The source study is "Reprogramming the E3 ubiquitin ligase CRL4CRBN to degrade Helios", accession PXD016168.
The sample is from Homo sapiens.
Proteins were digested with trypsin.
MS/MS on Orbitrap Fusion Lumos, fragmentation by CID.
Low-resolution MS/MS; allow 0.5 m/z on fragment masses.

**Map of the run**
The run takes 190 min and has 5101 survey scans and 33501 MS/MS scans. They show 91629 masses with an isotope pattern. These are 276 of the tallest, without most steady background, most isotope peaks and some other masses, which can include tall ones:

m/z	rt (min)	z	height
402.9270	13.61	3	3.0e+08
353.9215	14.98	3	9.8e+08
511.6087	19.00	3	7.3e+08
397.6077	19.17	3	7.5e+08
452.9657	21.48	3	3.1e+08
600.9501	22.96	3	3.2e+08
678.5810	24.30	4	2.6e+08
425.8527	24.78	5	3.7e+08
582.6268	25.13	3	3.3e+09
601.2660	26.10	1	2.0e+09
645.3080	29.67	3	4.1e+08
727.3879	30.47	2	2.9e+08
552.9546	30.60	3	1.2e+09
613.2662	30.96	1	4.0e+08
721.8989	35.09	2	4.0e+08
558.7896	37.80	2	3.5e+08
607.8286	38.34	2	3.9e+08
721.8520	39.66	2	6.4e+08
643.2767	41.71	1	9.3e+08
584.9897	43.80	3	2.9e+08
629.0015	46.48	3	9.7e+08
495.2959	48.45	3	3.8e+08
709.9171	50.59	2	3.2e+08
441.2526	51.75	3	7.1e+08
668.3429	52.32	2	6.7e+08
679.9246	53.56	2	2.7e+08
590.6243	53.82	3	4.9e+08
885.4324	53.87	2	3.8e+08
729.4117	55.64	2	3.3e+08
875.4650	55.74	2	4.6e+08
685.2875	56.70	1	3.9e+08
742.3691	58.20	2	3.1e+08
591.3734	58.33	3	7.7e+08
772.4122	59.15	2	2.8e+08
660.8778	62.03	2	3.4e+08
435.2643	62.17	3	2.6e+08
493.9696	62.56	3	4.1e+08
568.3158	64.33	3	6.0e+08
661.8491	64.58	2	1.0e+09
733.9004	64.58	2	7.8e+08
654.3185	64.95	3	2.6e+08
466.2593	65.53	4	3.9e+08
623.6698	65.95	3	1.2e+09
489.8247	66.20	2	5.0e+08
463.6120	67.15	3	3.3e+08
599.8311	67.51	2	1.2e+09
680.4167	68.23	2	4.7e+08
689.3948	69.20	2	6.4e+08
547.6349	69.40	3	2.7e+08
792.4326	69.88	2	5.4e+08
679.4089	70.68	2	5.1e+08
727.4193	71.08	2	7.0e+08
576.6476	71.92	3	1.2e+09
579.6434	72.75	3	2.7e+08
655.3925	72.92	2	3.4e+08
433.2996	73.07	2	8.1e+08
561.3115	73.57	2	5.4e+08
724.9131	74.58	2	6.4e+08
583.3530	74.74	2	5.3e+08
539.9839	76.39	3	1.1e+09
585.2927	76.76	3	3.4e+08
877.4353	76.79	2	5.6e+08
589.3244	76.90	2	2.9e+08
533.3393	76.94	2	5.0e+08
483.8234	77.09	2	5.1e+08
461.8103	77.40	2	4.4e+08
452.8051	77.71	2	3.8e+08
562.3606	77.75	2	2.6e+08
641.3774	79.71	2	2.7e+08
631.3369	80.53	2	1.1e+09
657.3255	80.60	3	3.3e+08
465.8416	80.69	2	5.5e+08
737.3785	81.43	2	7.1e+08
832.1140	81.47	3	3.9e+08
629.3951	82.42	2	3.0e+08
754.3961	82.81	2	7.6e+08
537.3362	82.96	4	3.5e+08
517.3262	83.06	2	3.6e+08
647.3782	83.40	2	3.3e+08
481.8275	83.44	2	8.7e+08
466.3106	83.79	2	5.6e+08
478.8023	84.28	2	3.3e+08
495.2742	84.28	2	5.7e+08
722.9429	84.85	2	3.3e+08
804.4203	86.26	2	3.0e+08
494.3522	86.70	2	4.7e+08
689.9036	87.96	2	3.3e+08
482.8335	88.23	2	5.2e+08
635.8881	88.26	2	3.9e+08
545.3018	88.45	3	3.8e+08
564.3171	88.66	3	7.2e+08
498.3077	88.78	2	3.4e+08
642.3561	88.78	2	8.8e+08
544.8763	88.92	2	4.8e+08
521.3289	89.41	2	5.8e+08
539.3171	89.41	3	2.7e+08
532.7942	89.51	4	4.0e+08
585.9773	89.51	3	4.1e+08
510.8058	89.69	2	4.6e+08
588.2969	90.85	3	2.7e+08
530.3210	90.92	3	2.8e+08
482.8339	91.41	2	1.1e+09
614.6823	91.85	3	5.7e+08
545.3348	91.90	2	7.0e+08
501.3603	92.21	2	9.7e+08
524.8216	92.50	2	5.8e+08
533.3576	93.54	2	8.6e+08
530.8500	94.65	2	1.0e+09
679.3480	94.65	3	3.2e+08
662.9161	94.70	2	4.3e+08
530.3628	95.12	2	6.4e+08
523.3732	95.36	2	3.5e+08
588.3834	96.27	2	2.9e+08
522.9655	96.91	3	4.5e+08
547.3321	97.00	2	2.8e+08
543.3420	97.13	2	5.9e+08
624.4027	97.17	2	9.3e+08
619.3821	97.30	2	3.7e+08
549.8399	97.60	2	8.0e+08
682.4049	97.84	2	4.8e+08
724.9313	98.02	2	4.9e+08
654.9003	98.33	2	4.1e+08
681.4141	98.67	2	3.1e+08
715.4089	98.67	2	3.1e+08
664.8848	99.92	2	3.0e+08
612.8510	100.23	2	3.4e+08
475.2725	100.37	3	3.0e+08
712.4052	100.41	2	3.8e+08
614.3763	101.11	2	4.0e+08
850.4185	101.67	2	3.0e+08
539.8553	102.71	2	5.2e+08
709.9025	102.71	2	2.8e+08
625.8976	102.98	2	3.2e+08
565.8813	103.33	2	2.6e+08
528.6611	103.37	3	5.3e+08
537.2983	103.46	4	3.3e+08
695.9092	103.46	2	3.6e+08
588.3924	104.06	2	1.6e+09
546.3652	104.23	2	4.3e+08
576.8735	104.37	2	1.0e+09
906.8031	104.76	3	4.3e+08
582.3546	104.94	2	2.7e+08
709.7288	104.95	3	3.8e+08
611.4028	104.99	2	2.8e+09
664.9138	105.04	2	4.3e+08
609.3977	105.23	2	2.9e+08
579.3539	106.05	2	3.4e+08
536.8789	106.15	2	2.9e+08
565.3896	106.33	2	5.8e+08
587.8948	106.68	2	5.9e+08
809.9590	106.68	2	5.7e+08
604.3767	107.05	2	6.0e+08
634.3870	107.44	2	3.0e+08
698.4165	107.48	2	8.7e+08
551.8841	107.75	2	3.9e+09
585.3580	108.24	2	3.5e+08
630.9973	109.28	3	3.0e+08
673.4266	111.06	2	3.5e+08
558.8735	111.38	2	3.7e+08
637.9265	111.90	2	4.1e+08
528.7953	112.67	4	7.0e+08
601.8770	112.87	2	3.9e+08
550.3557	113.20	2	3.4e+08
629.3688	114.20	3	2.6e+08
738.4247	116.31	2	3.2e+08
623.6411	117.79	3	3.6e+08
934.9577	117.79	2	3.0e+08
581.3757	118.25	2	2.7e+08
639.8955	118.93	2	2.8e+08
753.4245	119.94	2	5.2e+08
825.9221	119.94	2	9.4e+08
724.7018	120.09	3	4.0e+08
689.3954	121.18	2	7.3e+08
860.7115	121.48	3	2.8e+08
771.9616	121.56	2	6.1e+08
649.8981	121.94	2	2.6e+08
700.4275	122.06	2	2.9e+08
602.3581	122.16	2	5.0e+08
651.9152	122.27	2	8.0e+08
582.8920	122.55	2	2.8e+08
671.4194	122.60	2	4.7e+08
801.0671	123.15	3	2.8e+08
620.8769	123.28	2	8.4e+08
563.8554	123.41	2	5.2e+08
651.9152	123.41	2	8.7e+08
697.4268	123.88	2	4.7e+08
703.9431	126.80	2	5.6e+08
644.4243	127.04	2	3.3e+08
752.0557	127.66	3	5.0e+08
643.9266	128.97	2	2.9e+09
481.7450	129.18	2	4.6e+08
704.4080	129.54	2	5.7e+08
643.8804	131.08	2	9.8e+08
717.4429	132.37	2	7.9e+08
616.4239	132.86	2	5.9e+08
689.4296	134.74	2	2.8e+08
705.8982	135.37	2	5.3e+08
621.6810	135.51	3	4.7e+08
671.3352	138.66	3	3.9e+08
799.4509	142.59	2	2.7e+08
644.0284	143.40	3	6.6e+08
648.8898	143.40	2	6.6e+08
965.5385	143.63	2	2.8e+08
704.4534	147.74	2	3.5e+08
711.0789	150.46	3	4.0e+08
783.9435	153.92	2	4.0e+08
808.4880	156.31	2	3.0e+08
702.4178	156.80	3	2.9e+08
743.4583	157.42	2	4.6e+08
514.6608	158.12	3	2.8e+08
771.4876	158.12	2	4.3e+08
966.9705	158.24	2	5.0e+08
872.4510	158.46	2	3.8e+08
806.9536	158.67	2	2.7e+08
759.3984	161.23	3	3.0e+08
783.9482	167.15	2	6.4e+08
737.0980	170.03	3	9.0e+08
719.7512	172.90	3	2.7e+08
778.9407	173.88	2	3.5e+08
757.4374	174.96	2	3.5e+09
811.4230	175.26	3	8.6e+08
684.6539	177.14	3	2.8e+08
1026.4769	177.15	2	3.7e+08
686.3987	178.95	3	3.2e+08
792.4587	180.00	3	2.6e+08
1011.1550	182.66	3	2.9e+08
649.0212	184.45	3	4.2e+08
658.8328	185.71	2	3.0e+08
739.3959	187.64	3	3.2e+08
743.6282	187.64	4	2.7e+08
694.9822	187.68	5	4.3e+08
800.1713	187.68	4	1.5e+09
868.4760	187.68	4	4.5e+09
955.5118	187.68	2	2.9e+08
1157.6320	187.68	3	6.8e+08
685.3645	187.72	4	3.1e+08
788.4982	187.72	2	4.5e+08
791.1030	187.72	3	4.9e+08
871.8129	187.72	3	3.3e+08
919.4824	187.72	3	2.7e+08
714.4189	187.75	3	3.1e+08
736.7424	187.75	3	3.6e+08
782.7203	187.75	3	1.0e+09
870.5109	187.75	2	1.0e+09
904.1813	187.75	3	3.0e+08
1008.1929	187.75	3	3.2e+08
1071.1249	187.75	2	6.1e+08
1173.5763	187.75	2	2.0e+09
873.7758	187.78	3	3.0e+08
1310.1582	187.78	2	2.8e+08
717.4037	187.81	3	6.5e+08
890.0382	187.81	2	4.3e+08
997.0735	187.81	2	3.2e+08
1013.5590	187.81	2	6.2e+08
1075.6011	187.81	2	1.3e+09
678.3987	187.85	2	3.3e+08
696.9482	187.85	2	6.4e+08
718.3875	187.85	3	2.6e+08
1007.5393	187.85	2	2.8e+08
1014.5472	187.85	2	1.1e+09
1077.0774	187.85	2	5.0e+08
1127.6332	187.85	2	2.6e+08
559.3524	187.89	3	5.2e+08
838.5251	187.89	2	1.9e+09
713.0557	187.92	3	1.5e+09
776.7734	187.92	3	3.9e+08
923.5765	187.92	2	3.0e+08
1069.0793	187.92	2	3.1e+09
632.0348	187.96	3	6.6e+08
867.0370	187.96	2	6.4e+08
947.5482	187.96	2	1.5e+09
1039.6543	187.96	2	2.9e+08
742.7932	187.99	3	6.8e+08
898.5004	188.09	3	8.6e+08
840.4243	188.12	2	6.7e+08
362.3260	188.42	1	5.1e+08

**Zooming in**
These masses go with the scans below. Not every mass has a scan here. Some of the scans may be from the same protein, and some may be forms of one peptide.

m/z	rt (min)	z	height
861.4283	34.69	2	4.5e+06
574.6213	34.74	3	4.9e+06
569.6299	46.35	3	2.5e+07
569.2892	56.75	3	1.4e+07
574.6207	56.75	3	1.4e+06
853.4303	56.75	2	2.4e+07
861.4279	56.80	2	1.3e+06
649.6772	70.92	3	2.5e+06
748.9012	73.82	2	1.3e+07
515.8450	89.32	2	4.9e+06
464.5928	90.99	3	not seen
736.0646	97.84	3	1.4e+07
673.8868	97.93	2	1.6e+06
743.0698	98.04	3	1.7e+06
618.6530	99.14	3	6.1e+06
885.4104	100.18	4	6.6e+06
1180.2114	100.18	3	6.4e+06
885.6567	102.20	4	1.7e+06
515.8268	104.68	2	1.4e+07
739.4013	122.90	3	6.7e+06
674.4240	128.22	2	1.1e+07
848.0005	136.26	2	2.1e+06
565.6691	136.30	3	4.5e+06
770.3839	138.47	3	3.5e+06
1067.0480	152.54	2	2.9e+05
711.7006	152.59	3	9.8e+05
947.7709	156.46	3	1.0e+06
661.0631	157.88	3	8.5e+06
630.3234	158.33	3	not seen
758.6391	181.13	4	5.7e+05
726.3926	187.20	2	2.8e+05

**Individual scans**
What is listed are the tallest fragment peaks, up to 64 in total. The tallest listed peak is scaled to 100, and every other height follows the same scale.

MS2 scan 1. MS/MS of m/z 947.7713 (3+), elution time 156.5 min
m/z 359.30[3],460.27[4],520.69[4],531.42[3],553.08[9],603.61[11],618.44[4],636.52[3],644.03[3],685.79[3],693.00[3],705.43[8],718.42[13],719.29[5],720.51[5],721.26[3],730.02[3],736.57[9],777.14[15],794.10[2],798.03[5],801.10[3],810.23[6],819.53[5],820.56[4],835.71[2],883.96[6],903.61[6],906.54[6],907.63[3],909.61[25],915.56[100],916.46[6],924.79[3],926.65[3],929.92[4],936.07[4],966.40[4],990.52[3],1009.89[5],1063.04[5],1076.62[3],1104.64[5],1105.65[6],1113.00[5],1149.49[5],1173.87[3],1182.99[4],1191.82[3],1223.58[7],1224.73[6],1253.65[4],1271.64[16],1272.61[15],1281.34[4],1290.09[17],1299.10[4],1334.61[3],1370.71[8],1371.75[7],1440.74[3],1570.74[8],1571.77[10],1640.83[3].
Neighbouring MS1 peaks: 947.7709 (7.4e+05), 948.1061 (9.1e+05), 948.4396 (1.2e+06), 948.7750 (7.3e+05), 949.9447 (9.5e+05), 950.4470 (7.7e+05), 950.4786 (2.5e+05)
First choice: [+229.1629]-DMNQPSSSFFSIS[+79.9663]PTSNSSATIAR
Conf.: high, 95%
Protein: Double-stranded RNA-binding protein Staufen homolog 2 (STAU2, Q9NUL3)
Peak assignments: y3 +IAR 359.30, y4 +T 460.27, y5 +A 531.42, y6 +S 618.44, y7 +S 705.43, y8 +N 819.53, y9 +S 906.54, y11 +PT 1104.64, y11++ 553.08, y12 +S[+79.9663] 1271.64, y12++ 636.52, y13++ +I 693.00, y14++ +S 736.57, b4 718.42, b8 1076.62, b9 +F 1223.58, b10 +F 1370.71, b12 +SI 1570.74, y10-NH3 990.52, y12-H2O 1253.65, y13-H3PO4++ 644.03, b11-NH3 1440.74, b12-H2O++ 777.14, parent-H3PO4+++ 915.56, b4 iso1 719.29, y9 iso1 907.63, b9 iso1 1224.73, y12 iso1 1272.61, b10 iso1 1371.75

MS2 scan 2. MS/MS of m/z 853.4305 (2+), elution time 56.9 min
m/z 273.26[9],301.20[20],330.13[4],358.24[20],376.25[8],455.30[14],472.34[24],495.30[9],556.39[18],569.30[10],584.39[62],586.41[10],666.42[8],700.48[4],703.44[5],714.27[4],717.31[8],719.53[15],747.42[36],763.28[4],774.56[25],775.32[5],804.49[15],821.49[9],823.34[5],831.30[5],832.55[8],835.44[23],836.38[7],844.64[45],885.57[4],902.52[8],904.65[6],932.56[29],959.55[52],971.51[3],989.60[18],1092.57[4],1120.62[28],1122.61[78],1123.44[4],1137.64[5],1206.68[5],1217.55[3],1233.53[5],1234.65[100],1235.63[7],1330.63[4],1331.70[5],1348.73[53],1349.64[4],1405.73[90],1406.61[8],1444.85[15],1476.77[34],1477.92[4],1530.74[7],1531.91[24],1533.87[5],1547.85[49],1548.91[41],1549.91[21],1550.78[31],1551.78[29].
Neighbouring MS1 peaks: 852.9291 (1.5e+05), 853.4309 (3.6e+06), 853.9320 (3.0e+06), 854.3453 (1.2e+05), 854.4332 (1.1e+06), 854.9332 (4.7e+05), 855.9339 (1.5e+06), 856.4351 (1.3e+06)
First choice: [+229.1629]-AGPEYGQGMNPISR
Conf.: very high, 99%
Protein: Double-stranded RNA-binding protein Staufen homolog 2 (STAU2, Q9NUL3)
Peak assignments: y4 472.34, y5 +N 586.41, y6 +M 717.31, y7 +G 774.56, y8 +Q 902.52, y9 +G 959.55, y10 +Y 1122.61, y12 +PE 1348.73, y13 +G 1405.73, y13++ 703.44, b1 +[+229.1629]-A 301.20, b4 +GPE 584.39, b5 +Y 747.42, b6 +G 804.49, b7 +Q 932.56, b8 +G 989.60, b9 +M 1120.62, b10 +N 1234.65, b12 +PI 1444.85, b13 +S 1531.91, y5-NH3 569.30, y6-NH3 700.48, y8-NH3 885.57, y11-H2O 1233.53, y12-H2O 1330.63, b8-H2O 971.51, b10-NH3 1217.55, a1 273.26, a4 556.39, a5 719.53, a7 904.65, a9 1092.57, a10 1206.68, b2 or y3-NH3 358.24, b3 or y4-NH3 455.30, parent-H2O++ 844.64, y10 iso1 1123.44, b10 iso1 1235.63, y12 iso1 1349.64, y13 iso1 1406.61

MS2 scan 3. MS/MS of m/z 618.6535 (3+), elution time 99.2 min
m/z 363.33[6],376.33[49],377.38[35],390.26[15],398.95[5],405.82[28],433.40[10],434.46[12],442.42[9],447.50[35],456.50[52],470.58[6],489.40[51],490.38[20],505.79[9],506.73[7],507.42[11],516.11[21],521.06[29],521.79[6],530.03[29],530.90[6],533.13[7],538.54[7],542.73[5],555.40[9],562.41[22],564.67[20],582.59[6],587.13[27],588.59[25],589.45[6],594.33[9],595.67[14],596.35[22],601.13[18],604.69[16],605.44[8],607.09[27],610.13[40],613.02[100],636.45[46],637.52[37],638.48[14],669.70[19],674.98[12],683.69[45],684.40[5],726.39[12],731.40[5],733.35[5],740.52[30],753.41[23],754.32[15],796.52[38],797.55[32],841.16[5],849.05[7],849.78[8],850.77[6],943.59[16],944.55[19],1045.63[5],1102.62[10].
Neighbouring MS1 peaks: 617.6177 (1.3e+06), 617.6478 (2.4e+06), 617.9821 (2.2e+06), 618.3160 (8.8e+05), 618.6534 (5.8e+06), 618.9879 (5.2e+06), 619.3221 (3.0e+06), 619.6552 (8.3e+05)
First choice: [+229.1629]-C[+57.0215]PEHGTFC[+57.0215]FLK[+229.1629]
Conf.: very high, 99%
Protein: Transcription termination factor 2 (TTF2, Q9UNY4)
Peak assignments: y1 +K[+229.1629] 376.33, y2 +L 489.40, y3 +F 636.45, y4 +C[+57.0215] 796.52, y4++ 398.95, y5 +F 943.59, y9++ 684.40, b1 +[+229.1629]-C[+57.0215] 390.26, b4 +PEH 753.41, b5++ +G 405.82, b6++ +T 456.50, b7++ +F 530.03, b8++ +C[+57.0215] 610.13, b9++ +F 683.69, b6-H2O++ 447.50, parent-H2O+++ 613.02, y2 iso1 490.38

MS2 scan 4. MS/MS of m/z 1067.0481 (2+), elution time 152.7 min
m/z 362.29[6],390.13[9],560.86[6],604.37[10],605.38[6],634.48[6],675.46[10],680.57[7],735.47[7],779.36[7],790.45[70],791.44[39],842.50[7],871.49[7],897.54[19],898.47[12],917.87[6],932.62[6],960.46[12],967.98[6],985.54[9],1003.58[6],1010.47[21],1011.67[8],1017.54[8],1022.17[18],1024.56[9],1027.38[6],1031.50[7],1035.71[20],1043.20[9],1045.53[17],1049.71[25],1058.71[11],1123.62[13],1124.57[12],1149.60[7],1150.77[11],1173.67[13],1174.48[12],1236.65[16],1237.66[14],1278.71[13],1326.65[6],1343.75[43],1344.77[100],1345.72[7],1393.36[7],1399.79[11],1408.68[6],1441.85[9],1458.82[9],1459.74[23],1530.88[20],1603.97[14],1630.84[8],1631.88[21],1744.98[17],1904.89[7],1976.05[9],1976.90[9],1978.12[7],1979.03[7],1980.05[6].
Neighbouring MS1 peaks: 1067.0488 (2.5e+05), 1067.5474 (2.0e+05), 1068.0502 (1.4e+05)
First choice: [+229.1629]-C[+57.0215]LTADGLYLYTTNSVGR
Conf.: very high, 99%
Protein: Isoform 5 of Probable E3 ubiquitin-protein ligase HECTD4 (HECTD4, Q9Y4D8-5)
Peak assignments: y8 897.54, y9 +L 1010.47, y10 +Y 1173.67, y12 +GL 1343.75, y13 +D 1458.82, y15 +TA 1630.84, b1 +[+229.1629]-C[+57.0215] 390.13, b3 +LT 604.37, b4 +A 675.46, b5 +D 790.45, b7 +GL 960.46, b8 +Y 1123.62, b9 +L 1236.65, b10 +Y 1399.79, y12-NH3 1326.65, a1 362.29, a7 932.62, b5 iso1 791.44, y8 iso1 898.47, b8 iso1 1124.57, y10 iso1 1174.48, b9 iso1 1237.66

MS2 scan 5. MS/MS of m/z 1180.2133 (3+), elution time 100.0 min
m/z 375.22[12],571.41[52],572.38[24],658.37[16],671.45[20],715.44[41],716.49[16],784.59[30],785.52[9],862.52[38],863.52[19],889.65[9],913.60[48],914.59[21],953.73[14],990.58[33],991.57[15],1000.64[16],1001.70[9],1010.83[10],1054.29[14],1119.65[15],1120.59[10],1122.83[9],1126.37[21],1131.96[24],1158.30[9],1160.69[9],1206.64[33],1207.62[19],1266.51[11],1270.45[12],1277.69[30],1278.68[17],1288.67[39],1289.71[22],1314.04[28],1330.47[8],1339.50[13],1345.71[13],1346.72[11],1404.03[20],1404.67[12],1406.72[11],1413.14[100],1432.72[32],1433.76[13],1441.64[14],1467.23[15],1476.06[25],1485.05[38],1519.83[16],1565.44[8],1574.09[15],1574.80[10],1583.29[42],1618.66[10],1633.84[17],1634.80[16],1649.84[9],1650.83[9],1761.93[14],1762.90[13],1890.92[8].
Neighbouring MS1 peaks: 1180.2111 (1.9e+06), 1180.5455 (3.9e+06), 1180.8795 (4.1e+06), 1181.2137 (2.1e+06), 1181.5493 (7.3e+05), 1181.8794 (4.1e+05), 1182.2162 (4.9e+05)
First choice: [+229.1629]-GGVEVLESC[+57.0215]QGSSNGAQDQEASEQFGSPVAER
Conf.: very high, 99%
Protein: RNA N(6)-adenosine-methyltransferase METTL16 (METTL16, Q86W50)
Peak assignments: y3 +AER 375.22, y5 +PV 571.41, y6 +S 658.37, y7 +G 715.44, y8 +F 862.52, y9 +Q 990.58, y10 +E 1119.65, y11 +S 1206.64, y12 +A 1277.69, y13 +E 1406.72, y15 +DQ 1649.84, y16++ +Q 889.65, y18++ +GA 953.73, y19++ +N 1010.83, y20++ +S 1054.29, y22++ +GS 1126.37, y24++ +C[+57.0215]Q 1270.45, y25++ +S 1314.04, b5 671.45, b6 +L 784.59, b7 +E 913.60, b8 +S 1000.64, b9 +C[+57.0215] 1160.69, b10 +Q 1288.67, b11 +G 1345.71, b12 +S 1432.72, b13 +S 1519.83, b14 +N 1633.84, b16 +GA 1761.93, b20++ 1131.96, b24++ 1339.50, b26++ +FG 1441.64, b27++ +S 1485.05, b21-H2O++ 1158.30, y7 iso1 716.49, b6 iso1 785.52, y8 iso1 863.52, b7 iso1 914.59, y9 iso1 991.57, b8 iso1 1001.70, y10 iso1 1120.59, y11 iso1 1207.62, y12 iso1 1278.68, b10 iso1 1289.71, b11 iso1 1346.72, b12 iso1 1433.76, b14 iso1 1634.80, y15 iso1 1650.83, b16 iso1 1762.90

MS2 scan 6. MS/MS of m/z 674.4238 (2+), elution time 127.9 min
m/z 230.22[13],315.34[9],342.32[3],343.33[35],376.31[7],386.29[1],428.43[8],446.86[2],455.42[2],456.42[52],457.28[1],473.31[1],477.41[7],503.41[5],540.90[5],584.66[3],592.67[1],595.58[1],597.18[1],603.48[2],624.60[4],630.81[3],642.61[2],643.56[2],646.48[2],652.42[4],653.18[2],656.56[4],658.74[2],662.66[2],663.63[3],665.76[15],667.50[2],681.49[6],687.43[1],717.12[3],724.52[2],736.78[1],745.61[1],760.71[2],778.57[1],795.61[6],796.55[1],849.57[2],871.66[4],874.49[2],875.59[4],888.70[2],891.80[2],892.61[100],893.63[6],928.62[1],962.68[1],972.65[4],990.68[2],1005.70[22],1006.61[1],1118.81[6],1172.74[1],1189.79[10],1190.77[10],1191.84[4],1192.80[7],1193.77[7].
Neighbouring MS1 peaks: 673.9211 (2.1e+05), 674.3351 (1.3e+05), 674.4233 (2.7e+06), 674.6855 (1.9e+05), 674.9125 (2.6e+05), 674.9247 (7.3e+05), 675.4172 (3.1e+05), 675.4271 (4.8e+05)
First choice: [+229.1629]-LLPNGFTK[+229.1629]
Conf.: very high, 99%
Protein: Box C/D snoRNA protein 1 (ZNHIT6, Q9NWK9)
Peak assignments: y1 +K[+229.1629] 376.31, y2 +T 477.41, y3 +F 624.60, y4 +G 681.49, y5 +N 795.61, y6 +P 892.61, y6++ 446.86, y7 +L 1005.70, y7++ 503.41, b1 +[+229.1629]-L 343.33, b2 +L 456.42, b4 +PN 667.50, b5 +G 724.52, b6 +F 871.66, b7 +T 972.65, y4-H2O 663.63, y6-H2O 874.49, y6-NH3 875.59, a1 315.34, a2 428.43, parent-H2O++ 665.76, b2 iso1 457.28, y5 iso1 796.55, y6 iso1 893.63, y7 iso1 1006.61

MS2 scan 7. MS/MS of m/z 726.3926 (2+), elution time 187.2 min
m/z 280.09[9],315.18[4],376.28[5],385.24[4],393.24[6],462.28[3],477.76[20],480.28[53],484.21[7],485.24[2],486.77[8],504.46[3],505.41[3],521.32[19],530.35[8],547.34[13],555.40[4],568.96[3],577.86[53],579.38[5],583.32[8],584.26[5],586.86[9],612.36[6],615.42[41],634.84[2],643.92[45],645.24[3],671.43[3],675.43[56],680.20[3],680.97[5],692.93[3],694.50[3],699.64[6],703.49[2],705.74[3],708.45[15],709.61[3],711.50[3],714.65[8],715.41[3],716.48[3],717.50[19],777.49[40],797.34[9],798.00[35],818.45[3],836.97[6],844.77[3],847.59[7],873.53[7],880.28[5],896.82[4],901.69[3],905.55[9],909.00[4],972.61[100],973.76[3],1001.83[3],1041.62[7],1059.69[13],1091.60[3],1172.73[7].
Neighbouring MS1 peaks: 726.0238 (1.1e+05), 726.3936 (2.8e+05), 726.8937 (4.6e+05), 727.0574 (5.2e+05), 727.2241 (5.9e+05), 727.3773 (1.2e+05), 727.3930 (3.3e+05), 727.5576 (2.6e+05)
First choice: [+229.1629]-MSVQPTVSLGGF
Conf.: very high, 99%
Protein: Nucleophosmin (NPM1, P06748)
Peak assignments: y3 +GGF 280.09, y4 +L 393.24, y5 +S 480.28, y6 +V 579.38, y8 +PT 777.49, y9 +Q 905.55, y11 +SV 1091.60, b3 +[+229.1629]-MSV 547.34, b4 +Q 675.43, b6 +PT 873.53, b7 +V 972.61, b8 +S 1059.69, b9 +L 1172.73, y5-H2O 462.28, b8-H2O 1041.62, parent-H2O++ 717.50, b7 iso1 973.76

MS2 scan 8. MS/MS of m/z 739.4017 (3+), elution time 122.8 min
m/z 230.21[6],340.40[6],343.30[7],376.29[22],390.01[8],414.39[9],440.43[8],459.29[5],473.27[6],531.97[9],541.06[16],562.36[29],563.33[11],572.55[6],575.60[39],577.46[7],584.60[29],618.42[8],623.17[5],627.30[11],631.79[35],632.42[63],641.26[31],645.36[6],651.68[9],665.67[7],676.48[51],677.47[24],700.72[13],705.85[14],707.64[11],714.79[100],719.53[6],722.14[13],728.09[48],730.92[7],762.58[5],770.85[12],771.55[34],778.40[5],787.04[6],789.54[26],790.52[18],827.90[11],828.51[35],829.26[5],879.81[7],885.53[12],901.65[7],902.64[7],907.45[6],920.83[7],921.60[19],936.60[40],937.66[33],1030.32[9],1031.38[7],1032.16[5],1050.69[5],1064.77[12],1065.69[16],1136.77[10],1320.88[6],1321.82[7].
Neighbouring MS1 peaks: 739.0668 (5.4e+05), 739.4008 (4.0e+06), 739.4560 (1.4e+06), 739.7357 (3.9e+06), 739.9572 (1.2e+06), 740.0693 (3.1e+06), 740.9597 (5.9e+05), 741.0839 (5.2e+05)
First choice: [+229.1629]-ENPHATSNSIFINWK[+229.1629]
Conf.: very high, 99%
Protein: Testis-expressed protein 10 (TEX10, Q9NXF1)
Peak assignments: y1 +K[+229.1629] 376.29, y2 +W 562.36, y3 +N 676.48, y4 +I 789.54, y5 +F 936.60, y7 +SI 1136.77, b2 +[+229.1629]-EN 473.27, b5 +PHA 778.40, b6++ +T 440.43, b8++ +SN 541.06, b9++ +S 584.60, b10++ +I 641.26, b11++ +F 714.79, b12++ +I 770.85, b13++ +N 827.90, b8-H2O++ 531.97, b9-H2O++ 575.60, b10-H2O++ 631.79, b11-NH3++ or b11-H2O++ 705.85, y2 iso1 563.33, y3 iso1 677.47

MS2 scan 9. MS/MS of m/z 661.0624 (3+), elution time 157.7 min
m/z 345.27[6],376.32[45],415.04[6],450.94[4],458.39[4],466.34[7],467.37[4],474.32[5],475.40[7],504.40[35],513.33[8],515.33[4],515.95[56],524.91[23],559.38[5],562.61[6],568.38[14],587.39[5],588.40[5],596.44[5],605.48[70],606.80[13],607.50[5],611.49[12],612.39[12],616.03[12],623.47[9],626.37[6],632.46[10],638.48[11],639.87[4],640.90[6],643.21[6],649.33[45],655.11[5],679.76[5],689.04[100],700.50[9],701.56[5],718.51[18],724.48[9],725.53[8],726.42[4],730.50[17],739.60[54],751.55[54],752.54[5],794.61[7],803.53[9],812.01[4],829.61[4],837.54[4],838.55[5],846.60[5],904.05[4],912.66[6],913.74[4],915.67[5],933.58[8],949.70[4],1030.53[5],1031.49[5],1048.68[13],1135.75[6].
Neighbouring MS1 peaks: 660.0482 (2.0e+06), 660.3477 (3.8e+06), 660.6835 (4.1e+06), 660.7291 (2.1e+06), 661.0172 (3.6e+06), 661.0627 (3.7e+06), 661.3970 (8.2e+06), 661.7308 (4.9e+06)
First choice: [+229.1629]-DPPVLPTVSQLTQK[+229.1629]
Conf.: very high, 99%
Protein: Speckle targeted PIP5K1A-regulated poly(A) polymerase (TUT1, Q9H6E5)
Peak assignments: y1 +K[+229.1629] 376.32, y2 +Q 504.40, y3 +T 605.48, y4 +L 718.51, y5 +Q 846.60, y6 +S 933.58, y9++ +PTV 616.03, b1 +[+229.1629]-D 345.27, b4 +PPV 638.48, b5 +L 751.55, b7 +PT 949.70, b7++ 475.40, b8 +V 1048.68, b8++ 524.91, b9 +S 1135.75, b9++ 568.38, b10++ +Q 632.46, b11++ +L 689.04, b12++ +T 739.60, b13++ +Q 803.53, y3-H2O 587.39, y3-NH3 588.40, y4-H2O 700.50, y6-H2O 915.67, b7-H2O++ 466.34, b8-H2O++ 515.95, b10-H2O++ 623.47, b12-H2O++ 730.50, b5 iso1 752.54

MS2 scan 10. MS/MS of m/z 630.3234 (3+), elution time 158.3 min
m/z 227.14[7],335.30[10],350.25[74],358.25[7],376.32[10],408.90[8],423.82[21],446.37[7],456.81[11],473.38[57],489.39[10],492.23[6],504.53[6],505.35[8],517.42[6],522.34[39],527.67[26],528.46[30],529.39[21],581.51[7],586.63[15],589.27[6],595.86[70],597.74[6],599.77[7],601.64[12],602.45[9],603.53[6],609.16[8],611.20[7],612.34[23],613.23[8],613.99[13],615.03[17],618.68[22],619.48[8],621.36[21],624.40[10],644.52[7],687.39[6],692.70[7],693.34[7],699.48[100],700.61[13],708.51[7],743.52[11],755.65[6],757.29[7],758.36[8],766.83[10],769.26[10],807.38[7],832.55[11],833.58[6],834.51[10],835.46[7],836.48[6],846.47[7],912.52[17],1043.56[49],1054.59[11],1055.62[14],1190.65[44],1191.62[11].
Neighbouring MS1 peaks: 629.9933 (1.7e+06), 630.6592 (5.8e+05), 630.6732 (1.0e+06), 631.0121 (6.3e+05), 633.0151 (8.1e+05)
First choice: [+229.1629]-NEEYFMFPEPK[+229.1629]
Conf.: very high, 99%
Protein: Maternal embryonic leucine zipper kinase (MELK, Q14680)
Peak assignments: y1 +K[+229.1629] 376.32, y4 +PEP 699.48, y4++ 350.25, y5 +F 846.47, y5++ 423.82, y6++ +M 489.39, b5 912.52, b5++ 456.81, b6 +M 1043.56, b6++ 522.34, b7 +F 1190.65, b7++ 595.86, y1-H2O 358.25, y2 or b2 473.38, parent-H2O+++ 624.40, y4 iso1 700.61, b7 iso1 1191.62

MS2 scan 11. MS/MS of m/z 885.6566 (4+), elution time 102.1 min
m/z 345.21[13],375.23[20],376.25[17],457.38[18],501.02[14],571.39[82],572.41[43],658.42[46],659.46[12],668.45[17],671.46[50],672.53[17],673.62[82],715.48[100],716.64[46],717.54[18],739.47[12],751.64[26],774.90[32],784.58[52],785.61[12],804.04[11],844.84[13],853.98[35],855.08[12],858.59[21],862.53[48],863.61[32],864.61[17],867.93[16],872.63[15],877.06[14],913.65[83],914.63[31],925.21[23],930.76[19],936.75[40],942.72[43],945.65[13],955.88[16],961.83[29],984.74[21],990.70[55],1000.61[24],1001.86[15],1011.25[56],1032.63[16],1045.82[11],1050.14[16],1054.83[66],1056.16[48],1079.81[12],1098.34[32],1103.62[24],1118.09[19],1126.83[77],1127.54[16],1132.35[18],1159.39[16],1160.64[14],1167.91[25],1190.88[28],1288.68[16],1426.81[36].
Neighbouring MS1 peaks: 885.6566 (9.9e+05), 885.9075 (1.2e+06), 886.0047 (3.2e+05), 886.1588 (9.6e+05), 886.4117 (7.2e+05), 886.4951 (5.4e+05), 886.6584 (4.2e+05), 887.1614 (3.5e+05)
Relative to scan 5, the neutral mass is about 0.98 Da heavier. Shared peaks include scan 5's y3, y5, y6, y7, y8, y9, y19++ and y22++.
First choice: [+229.1629]-GGVEVLESC[+57.0215]QGSSN[+0.9840]GAQDQEASEQFGSPVAER
Conf.: moderate, 65%
Other candidates: [+229.1629]-GGVEVLESC[+57.0215]QGSSNGAQDQ[+0.9840]EASEQFGSPVAER [very low, 5%]; [+229.1629]-GGVEVLESC[+57.0215]QGSSNGAQ[+0.9840]DQEASEQFGSPVAER [very low, 5%]
The fragments leave the site open.
Protein: RNA N(6)-adenosine-methyltransferase METTL16 (METTL16, Q86W50), if the peptide is right
Peak assignments under the best match: y3 +AER 375.23, y5 +PV 571.39, y6 +S 658.42, y7 +G 715.48, y8 +F 862.53, y9 +Q 990.70, y17++ 925.21, y19++ +N[+0.9840]G 1011.25, y20++ +S 1054.83, y21++ +S 1098.34, y22++ +G 1126.83, y23++ +Q 1190.88, b5 671.46, b6 +L 784.58, b7 +E 913.65, b8 +S 1000.61, b8++ 501.02, b9 +C[+57.0215] 1160.64, b10 +Q 1288.68, b20++ 1132.35, b21++ +A 1167.91, y4-NH3 or b7++ 457.38, y6 iso1 659.46, b5 iso1 672.53, y7 iso1 716.64, b6 iso1 785.61, y8 iso1 863.61, b7 iso1 914.63

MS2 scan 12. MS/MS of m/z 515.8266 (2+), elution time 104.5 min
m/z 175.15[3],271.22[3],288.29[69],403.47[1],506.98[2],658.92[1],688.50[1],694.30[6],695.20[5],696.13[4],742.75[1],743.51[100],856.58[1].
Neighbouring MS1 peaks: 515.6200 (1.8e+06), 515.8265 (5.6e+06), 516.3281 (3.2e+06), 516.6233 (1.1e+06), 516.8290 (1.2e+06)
First choice: [+229.1629]-LTLADLR
Conf.: very high, 98%
Protein: Transcription termination factor 2 (TTF2, Q9UNY4)
Peak assignments: y1 +R 175.15, y2 +L 288.29, y6 688.50, b5 743.51, b6 +L 856.58, y2-NH3 271.22

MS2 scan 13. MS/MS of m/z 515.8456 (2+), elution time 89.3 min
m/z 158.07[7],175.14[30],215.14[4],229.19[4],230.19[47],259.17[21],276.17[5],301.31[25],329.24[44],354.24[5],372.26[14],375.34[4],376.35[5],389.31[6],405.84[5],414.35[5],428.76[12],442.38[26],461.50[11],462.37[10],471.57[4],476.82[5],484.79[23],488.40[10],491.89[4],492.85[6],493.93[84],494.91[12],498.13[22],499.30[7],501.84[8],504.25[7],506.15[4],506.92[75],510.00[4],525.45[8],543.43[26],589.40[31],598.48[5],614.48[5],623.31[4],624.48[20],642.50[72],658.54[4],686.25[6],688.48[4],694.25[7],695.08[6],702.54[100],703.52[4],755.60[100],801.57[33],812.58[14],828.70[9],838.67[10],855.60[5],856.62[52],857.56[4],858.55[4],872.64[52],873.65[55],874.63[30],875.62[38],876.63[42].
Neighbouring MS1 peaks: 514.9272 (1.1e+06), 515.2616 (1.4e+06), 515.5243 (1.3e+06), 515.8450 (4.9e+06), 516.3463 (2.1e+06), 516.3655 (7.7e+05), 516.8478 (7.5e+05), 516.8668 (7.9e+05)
First choice: [+229.1629]-VITVLTR
Conf.: very high, 99%
Protein: Maternal embryonic leucine zipper kinase (MELK, Q14680)
Peak assignments: y1 +R 175.14, y2 +T 276.17, y3 +L 389.31, y4 +V 488.40, y5 +T 589.40, y6 +I 702.54, b1 +[+229.1629]-V 329.24, b2 +I 442.38, b3 +T 543.43, b4 +V 642.50, b5 +L 755.60, b6 +T 856.62, y1-NH3 158.07, y2-NH3 259.17, y3-NH3 372.26, b3-H2O 525.45, b4-H2O 624.48, b6-H2O 838.67, a1 301.31, a2 414.35, a4 614.48, parent-H2O++ 506.92, y6 iso1 703.52, b6 iso1 857.56

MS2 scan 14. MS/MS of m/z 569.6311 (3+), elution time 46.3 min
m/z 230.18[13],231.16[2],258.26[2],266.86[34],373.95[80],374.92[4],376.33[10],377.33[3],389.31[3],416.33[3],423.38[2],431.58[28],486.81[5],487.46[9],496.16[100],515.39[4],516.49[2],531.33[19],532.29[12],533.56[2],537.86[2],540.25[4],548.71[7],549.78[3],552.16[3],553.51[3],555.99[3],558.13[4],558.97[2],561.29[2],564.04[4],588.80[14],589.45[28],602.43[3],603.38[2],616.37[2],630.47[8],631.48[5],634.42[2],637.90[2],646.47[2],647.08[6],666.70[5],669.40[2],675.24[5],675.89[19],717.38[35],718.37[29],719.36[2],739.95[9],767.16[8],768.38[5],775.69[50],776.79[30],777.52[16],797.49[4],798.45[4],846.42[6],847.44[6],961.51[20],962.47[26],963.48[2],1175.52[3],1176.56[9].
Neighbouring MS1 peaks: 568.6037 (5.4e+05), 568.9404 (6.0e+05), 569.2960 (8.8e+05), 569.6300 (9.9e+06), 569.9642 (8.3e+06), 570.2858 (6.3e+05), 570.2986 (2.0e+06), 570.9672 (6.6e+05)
First choice: [+229.1629]-WDADEDVDRK[+229.1629]
Conf.: very high, 99%
Protein: Glucose-induced degradation protein 4 homolog (GID4, Q8IVV7)
Peak assignments: y1 +K[+229.1629] 376.33, y2++ +R 266.86, y4++ +VD 373.95, y6++ +ED 496.16, y7++ +D 553.51, y8 +A 1176.56, y9++ +D 646.47, b1 +[+229.1629]-W 416.33, b2 +D 531.33, b3 +A 602.43, b4 +D 717.38, b5 +E 846.42, b6 +D 961.51, b8 +VD 1175.52, y2-NH3 515.39, y3-NH3 630.47, y6-H2O++ 486.81, y5++ or y9+++ 431.58, y1 iso1 377.33

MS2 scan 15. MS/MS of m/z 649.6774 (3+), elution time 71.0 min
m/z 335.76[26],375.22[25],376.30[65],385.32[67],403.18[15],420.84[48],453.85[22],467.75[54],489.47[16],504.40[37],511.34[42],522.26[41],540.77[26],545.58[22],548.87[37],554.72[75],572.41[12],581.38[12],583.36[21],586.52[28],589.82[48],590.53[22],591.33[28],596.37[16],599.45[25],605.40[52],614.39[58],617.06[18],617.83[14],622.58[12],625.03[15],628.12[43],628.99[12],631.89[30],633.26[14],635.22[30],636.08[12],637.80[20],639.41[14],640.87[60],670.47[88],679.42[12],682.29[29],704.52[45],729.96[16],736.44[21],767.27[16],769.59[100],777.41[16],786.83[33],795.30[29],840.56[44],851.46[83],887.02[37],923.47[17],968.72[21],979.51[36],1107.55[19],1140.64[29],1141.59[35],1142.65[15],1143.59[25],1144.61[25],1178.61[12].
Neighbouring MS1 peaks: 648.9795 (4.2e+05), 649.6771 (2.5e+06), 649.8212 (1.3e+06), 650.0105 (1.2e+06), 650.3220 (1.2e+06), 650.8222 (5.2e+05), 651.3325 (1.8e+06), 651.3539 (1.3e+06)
First choice: [+229.1629]-GLQAAVAQQDTLM[+15.9949]EAR
Conf.: very high, 99%
Protein: Rho guanine nucleotide exchange factor 2 (ARHGEF2, Q92974)
Peak assignments: y3 +EAR 375.22, y4 +M[+15.9949] 522.26, y6 +TL 736.44, y7 +D 851.46, y8 +Q 979.51, y9 +Q 1107.55, y9++ 554.72, y10 +A 1178.61, y10++ 589.82, y11++ +V 639.41, b4 599.45, b5 +A 670.47, b6 +V 769.59, b7 +A 840.56, b8 +Q 968.72, b9++ +Q 548.87, b13++ 786.83, b15++ +EA 887.02, b3-NH3 511.34, b12-H2O++ 704.52

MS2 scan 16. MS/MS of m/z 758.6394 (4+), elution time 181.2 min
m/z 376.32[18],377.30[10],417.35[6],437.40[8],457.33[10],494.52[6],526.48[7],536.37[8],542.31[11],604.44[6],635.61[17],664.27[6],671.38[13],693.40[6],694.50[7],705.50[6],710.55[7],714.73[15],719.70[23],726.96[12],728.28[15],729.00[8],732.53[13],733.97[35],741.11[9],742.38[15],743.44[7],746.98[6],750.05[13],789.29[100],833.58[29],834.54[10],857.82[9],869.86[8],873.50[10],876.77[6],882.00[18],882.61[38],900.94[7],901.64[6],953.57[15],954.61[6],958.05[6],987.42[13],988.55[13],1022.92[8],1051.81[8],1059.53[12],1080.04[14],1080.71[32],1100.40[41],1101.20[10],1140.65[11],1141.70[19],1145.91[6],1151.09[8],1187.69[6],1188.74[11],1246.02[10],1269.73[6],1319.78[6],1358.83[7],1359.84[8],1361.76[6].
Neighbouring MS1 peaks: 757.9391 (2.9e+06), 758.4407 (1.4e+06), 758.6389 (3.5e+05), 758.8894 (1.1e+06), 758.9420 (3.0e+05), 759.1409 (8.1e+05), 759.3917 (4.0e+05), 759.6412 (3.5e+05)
First choice: [+229.1629]-INFQTPGMLSHPPIPIADMAEHTER
Conf.: very high, 99%
Protein: Isoform PTPS-MEB of Receptor-type tyrosine-protein phosphatase S (PTPRS, Q13332-3)
Peak assignments: y4 542.31, y5 +E 671.38, y6 +A 742.38, y7 +M 873.50, y7++ 437.40, y8 +D 988.55, y9 +A 1059.53, y11 +PI 1269.73, y11++ 635.61, y14++ +PPI 789.29, y15++ +H 857.82, y16++ +S 900.94, y19++ +GML 1051.81, y20++ +P 1100.40, y20+++ 733.97, b2 +[+229.1629]-IN 457.33, b3 +F 604.44, b4 +Q 732.53, b5 +T 833.58, b5++ 417.35, b14++ 882.00, b18++ 1080.04, b19++ +M 1145.91, b21++ +AE 1246.02, y21-H2O++ 1141.70, b17++ or y18++ 1022.92, y6 iso1 743.44, b5 iso1 834.54

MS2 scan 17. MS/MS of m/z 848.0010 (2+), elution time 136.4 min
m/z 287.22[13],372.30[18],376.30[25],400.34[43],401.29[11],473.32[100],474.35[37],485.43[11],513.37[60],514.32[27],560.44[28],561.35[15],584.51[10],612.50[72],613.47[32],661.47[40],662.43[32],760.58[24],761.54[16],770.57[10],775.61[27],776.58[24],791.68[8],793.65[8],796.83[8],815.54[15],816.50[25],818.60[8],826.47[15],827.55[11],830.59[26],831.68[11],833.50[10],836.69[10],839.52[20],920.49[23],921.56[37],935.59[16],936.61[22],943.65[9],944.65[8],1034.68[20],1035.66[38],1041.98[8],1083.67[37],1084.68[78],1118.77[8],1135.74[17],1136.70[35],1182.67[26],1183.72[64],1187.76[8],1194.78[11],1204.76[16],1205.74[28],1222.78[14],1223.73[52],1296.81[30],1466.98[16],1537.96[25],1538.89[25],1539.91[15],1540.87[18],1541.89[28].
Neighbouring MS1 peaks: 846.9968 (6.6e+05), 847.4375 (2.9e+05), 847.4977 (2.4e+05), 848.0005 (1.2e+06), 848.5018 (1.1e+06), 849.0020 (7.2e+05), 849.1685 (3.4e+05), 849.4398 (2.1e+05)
First choice: [+229.1629]-GLIVYC[+57.0215]VTSPK[+229.1629]
Conf.: very high, 99%
Protein: Rap guanine nucleotide exchange factor 6 (RAPGEF6, Q8TEU7)
Peak assignments: y1 +K[+229.1629] 376.30, y2 +P 473.32, y3 +S 560.44, y4 +T 661.47, y5 +V 760.58, y6 +C[+57.0215] 920.49, y7 +Y 1083.67, y8 +V 1182.67, b1 +[+229.1629]-G 287.22, b2 +L 400.34, b3 +I 513.37, b4 +V 612.50, b5 +Y 775.61, b6 +C[+57.0215] 935.59, b7 +V 1034.68, b8 +T 1135.74, b9 +S 1222.78, b8-NH3 1118.77, b9-H2O 1204.76, a2 372.30, a3 485.43, a4 584.51, a9 1194.78, b2 iso1 401.29, y2 iso1 474.35, b3 iso1 514.32, b4 iso1 613.47

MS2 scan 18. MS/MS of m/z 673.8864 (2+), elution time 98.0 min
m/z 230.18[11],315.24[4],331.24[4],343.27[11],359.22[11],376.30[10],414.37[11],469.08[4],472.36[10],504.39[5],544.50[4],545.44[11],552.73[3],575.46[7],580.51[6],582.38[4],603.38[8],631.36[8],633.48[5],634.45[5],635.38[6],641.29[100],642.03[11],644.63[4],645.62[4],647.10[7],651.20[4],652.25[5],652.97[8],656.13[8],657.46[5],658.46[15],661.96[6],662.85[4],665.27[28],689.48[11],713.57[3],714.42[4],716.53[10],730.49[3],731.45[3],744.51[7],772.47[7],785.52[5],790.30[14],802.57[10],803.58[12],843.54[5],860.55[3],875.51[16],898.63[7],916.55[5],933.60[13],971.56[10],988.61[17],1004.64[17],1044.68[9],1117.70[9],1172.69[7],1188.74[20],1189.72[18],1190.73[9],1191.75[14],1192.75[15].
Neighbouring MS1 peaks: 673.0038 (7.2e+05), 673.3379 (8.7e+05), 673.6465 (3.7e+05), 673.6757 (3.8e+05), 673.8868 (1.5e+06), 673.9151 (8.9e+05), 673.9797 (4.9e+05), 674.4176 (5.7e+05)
First choice: [+229.1629]-EIMLSLQQR
Conf.: very high, 99%
Protein: Serine/threonine-protein kinase SMG1 (SMG1, Q96Q15)
Peak assignments: y4 544.50, y5 +S 631.36, y6 +L 744.51, y7 +M 875.51, y8 +I 988.61, b1 +[+229.1629]-E 359.22, b2 +I 472.36, b3 +M 603.38, b4 +L 716.53, b5 +S 803.58, b6 +L 916.55, b7 +Q 1044.68, b8 +Q 1172.69, y8-NH3 971.56, b5-H2O 785.52, b6-H2O 898.63, a1 331.24, a3 575.46

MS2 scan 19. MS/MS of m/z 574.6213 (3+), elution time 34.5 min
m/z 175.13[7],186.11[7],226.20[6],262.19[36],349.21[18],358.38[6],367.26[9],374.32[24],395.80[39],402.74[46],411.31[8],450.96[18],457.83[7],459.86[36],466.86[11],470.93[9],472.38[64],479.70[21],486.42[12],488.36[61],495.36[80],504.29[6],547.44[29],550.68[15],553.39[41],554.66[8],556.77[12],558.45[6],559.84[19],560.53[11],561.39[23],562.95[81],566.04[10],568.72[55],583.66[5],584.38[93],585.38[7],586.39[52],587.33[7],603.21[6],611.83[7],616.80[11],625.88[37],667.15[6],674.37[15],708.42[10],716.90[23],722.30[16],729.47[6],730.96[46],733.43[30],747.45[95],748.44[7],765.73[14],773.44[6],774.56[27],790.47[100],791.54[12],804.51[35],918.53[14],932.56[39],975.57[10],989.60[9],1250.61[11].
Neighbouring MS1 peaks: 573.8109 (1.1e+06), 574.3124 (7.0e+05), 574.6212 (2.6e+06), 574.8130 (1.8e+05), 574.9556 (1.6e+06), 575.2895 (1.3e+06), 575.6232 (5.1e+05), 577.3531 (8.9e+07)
Against scan 2, this peptide measures about 16.00 Da heavier. The peaks in common include that scan's b4, b5, b6, b7, b8, y4 and y5. Moved by the same mass: that scan's b10 to 1250.61, y6 to 733.43, y7 to 790.47, y8 to 918.53, y9 to 975.57.
First choice: [+229.1629]-AGPEYGQGM[+15.9949]NPISR
Conf.: very high, 99%
Protein: Double-stranded RNA-binding protein Staufen homolog 2 (STAU2, Q9NUL3)
Peak assignments: y1 +R 175.13, y2 +S 262.19, y4 +PI 472.38, y5 +N 586.39, y6 +M[+15.9949] 733.43, y6++ 367.26, y7 +G 790.47, y7++ 395.80, y8 +Q 918.53, y8++ 459.86, y9 +G 975.57, y9++ 488.36, b2 +[+229.1629]-AG 358.38, b4 +PE 584.38, b5 +Y 747.45, b5++ 374.32, b6 +G 804.51, b6++ 402.74, b7 +Q 932.56, b7++ 466.86, b8 +G 989.60, b8++ 495.36, b10 +M[+15.9949]N 1250.61, b10++ 625.88, b12++ +PI 730.96, b13++ +S 774.56, y7-NH3 773.44, y8-H2O++ 450.96, b5-H2O 729.47, b7-H2O++ 457.83, b8-H2O++ 486.42, b9-H2O++ 559.84, b10-H2O++ 616.80, b4 iso1 585.38, y5 iso1 587.33, b5 iso1 748.44, y7 iso1 791.54

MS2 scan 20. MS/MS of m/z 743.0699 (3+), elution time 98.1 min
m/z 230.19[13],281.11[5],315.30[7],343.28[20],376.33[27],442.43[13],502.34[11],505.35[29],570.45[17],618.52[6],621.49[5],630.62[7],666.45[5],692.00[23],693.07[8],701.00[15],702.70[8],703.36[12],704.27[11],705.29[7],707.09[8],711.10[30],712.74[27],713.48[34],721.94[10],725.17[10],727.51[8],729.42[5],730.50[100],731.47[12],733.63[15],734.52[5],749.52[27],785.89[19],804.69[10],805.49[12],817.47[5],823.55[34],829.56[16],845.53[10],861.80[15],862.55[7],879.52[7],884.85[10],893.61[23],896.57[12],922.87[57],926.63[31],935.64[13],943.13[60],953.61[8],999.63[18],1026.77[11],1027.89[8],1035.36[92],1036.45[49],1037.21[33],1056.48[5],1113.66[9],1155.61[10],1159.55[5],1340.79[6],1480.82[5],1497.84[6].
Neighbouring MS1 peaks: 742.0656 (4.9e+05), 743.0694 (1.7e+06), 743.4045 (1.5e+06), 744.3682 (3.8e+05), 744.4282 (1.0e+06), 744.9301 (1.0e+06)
First choice: [+229.1629]-IVQYYGC[+57.0215]LRDPQEK[+229.1629]
Conf.: very high, 99%
Protein: Mitogen-activated protein kinase kinase kinase 2 (MAP3K2, Q9Y2U5)
Peak assignments: y1 +K[+229.1629] 376.33, y2 +E 505.35, y4 +PQ 730.50, y5 +D 845.53, y9++ 666.45, y11++ +YY 829.56, y12++ +Q 893.61, y13++ +V 943.13, b1 +[+229.1629]-I 343.28, b2 +V 442.43, b3 +Q 570.45, b4 +Y 733.63, b5 +Y 896.57, b6 +G 953.61, b7 +C[+57.0215] 1113.66, b9++ +LR 692.00, b10 +D 1497.84, b10++ 749.52, b12++ +PQ 861.80, b13++ +E 926.63, y4-NH3 713.48, b5-NH3 879.52, b6-H2O 935.64, b10-NH3 1480.82, a1 315.30, y4 iso1 731.47, b4 iso1 734.52

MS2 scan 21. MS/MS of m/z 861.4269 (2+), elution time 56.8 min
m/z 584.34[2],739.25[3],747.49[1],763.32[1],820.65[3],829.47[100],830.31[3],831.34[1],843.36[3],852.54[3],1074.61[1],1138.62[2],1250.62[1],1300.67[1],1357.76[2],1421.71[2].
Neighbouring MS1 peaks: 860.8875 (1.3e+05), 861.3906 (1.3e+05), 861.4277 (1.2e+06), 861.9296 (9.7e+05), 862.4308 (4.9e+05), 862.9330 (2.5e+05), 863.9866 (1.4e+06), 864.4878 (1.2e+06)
Relative to scan 2, this peptide measures about 15.99 Da heavier. Shared peaks include scan 2's b4 and b5. Moved by the same mass: that scan's y10 to 1138.62, y13 to 1421.71.
First choice: [+229.1629]-AGPEYGQGM[+15.9949]NPISR
Conf.: high, 90%
Protein: Double-stranded RNA-binding protein Staufen homolog 2 (STAU2, Q9NUL3)
Peak assignments: y10 1138.62, y13 +GPE 1421.71, b4 584.34, b5 +Y 747.49, parent-H2O++ 852.54

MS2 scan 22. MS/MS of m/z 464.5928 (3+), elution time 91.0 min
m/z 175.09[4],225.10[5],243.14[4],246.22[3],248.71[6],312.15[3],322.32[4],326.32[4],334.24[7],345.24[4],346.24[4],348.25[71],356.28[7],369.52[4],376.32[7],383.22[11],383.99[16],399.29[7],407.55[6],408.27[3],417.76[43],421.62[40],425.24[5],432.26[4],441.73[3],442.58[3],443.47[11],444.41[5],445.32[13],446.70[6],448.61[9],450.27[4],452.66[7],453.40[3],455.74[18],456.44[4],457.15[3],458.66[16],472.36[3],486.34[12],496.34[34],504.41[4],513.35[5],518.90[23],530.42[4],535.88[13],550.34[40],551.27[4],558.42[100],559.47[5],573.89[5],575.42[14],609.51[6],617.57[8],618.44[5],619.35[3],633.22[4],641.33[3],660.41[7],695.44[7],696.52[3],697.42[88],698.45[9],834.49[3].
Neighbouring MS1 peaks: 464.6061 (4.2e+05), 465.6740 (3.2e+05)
First choice: [+229.1629]-GSALHFEVFR
Conf.: very high, 99%
Protein: SH2 domain-containing protein 3A (SH2D3A, Q9BRG2)
Peak assignments: y1 +R 175.09, y2 +F 322.32, y4 +EV 550.34, y5 +F 697.42, y6 +H 834.49, y6++ 417.76, b3 +[+229.1629]-GSA 445.32, b4 +L 558.42, b5 +H 695.44, b5++ 348.25, b6++ +F 421.62, b7++ +E 486.34, b8++ +V 535.88, b9++ +F 609.51, b2-H2O 356.28, a2 346.24, parent-H2O+++ 458.66, y4 iso1 551.27, b4 iso1 559.47, b5 iso1 696.52, y5 iso1 698.45

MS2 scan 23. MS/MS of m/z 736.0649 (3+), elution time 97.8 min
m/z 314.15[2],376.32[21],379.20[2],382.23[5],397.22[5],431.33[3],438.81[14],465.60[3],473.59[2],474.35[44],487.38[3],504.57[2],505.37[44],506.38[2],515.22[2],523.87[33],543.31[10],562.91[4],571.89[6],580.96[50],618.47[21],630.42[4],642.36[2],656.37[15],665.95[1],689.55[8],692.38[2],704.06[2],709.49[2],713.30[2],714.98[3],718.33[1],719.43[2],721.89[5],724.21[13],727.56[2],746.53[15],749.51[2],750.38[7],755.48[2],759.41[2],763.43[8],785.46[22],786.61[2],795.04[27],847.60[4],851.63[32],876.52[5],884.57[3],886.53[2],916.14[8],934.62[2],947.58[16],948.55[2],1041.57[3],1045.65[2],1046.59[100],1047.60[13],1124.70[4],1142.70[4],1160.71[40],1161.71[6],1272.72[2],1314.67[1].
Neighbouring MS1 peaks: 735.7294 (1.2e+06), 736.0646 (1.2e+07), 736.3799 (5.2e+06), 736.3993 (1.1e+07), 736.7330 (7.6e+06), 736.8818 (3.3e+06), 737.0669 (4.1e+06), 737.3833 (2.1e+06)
First choice: [+229.1629]-C[+57.0215]SSQALAVPESTGALEK[+229.1629]
Conf.: very high, 99%
Protein: Rap guanine nucleotide exchange factor 6 (RAPGEF6, Q8TEU7)
Peak assignments: y1 +K[+229.1629] 376.32, y2 +E 505.37, y3 +L 618.47, y4 +A 689.55, y5 +G 746.53, y6 +T 847.60, y7 +S 934.62, y9 +PE 1160.71, y9++ 580.96, y10++ +V 630.42, b4 692.38, b5 +A 763.43, b6 +L 876.52, b6++ 438.81, b7 +A 947.58, b7++ 474.35, b8 +V 1046.59, b8++ 523.87, b10 +PE 1272.72, b14++ 795.04, b15++ +L 851.63, b16++ +E 916.14, y2-H2O 487.38, y8-H2O 1045.65, y9-H2O 1142.70, y9-H2O++ 571.89, b12-H2O++ 721.89, y2 iso1 506.38, b7 iso1 948.55, b8 iso1 1047.60, y9 iso1 1161.71

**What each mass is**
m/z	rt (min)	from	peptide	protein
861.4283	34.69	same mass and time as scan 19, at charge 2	[+229.1629]-AGPEYGQGM[+15.9949]NPISR	STAU2
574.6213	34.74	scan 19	[+229.1629]-AGPEYGQGM[+15.9949]NPISR	STAU2
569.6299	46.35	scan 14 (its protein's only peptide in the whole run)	[+229.1629]-WDADEDVDRK[+229.1629]	GID4 (rests on one peptide)
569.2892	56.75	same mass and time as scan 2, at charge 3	[+229.1629]-AGPEYGQGMNPISR	STAU2
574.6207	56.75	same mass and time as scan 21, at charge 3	[+229.1629]-AGPEYGQGM[+15.9949]NPISR	STAU2
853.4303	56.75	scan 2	[+229.1629]-AGPEYGQGMNPISR	STAU2
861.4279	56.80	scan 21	[+229.1629]-AGPEYGQGM[+15.9949]NPISR	STAU2
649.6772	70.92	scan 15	[+229.1629]-GLQAAVAQQDTLM[+15.9949]EAR	ARHGEF2
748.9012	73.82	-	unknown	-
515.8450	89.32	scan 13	[+229.1629]-VITVLTR	MELK
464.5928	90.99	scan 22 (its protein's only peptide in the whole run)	[+229.1629]-GSALHFEVFR	SH2D3A (rests on one peptide)
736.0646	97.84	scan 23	[+229.1629]-C[+57.0215]SSQALAVPESTGALEK[+229.1629]	RAPGEF6
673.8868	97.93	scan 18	[+229.1629]-EIMLSLQQR	SMG1
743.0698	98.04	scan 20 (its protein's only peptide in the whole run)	[+229.1629]-IVQYYGC[+57.0215]LRDPQEK[+229.1629]	MAP3K2 (rests on one peptide)
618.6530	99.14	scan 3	[+229.1629]-C[+57.0215]PEHGTFC[+57.0215]FLK[+229.1629]	TTF2
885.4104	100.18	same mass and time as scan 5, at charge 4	[+229.1629]-GGVEVLESC[+57.0215]QGSSNGAQDQEASEQFGSPVAER	METTL16
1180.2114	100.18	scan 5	[+229.1629]-GGVEVLESC[+57.0215]QGSSNGAQDQEASEQFGSPVAER	METTL16
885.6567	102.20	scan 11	[+229.1629]-GGVEVLESC[+57.0215]QGSSN[+0.9840]GAQDQEASEQFGSPVAER (uncertain)	METTL16, if the peptide is right
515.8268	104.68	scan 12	[+229.1629]-LTLADLR	TTF2
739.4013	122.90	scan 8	[+229.1629]-ENPHATSNSIFINWK[+229.1629]	TEX10
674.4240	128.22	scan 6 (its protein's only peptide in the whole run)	[+229.1629]-LLPNGFTK[+229.1629]	ZNHIT6 (rests on one peptide)
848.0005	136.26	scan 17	[+229.1629]-GLIVYC[+57.0215]VTSPK[+229.1629]	RAPGEF6
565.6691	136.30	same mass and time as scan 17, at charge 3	[+229.1629]-GLIVYC[+57.0215]VTSPK[+229.1629]	RAPGEF6
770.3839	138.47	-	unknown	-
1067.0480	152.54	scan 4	[+229.1629]-C[+57.0215]LTADGLYLYTTNSVGR	HECTD4
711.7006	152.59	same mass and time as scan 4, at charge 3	[+229.1629]-C[+57.0215]LTADGLYLYTTNSVGR	HECTD4
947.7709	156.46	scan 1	[+229.1629]-DMNQPSSSFFSIS[+79.9663]PTSNSSATIAR	STAU2
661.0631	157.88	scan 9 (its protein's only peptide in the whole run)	[+229.1629]-DPPVLPTVSQLTQK[+229.1629]	TUT1 (rests on one peptide)
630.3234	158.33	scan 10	[+229.1629]-NEEYFMFPEPK[+229.1629]	MELK
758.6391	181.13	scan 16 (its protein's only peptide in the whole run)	[+229.1629]-INFQTPGMLSHPPIPIADMAEHTER	PTPRS (rests on one peptide)
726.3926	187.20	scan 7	[+229.1629]-MSVQPTVSLGGF	NPM1

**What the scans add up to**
- Scans 1, 2, 19 and 21: 2 peptides of Double-stranded RNA-binding protein Staufen homolog 2 (STAU2, Q9NUL3). These scans cover residues 298-311 and 443-466 of its 570 residues.
- Scans 3 and 12: 2 peptides of Transcription termination factor 2 (TTF2, Q9UNY4). These scans cover residues 6-16 and 1151-1157 of its 1162 residues.
- Scans 10 and 13: 2 peptides of Maternal embryonic leucine zipper kinase (MELK, Q14680). These scans cover residues 435-445 and 537-543 of its 651 residues.
- Scans 17 and 23: 2 peptides of Rap guanine nucleotide exchange factor 6 (RAPGEF6, Q8TEU7). These scans cover residues 1293-1309 and 1486-1496 of its 1601 residues.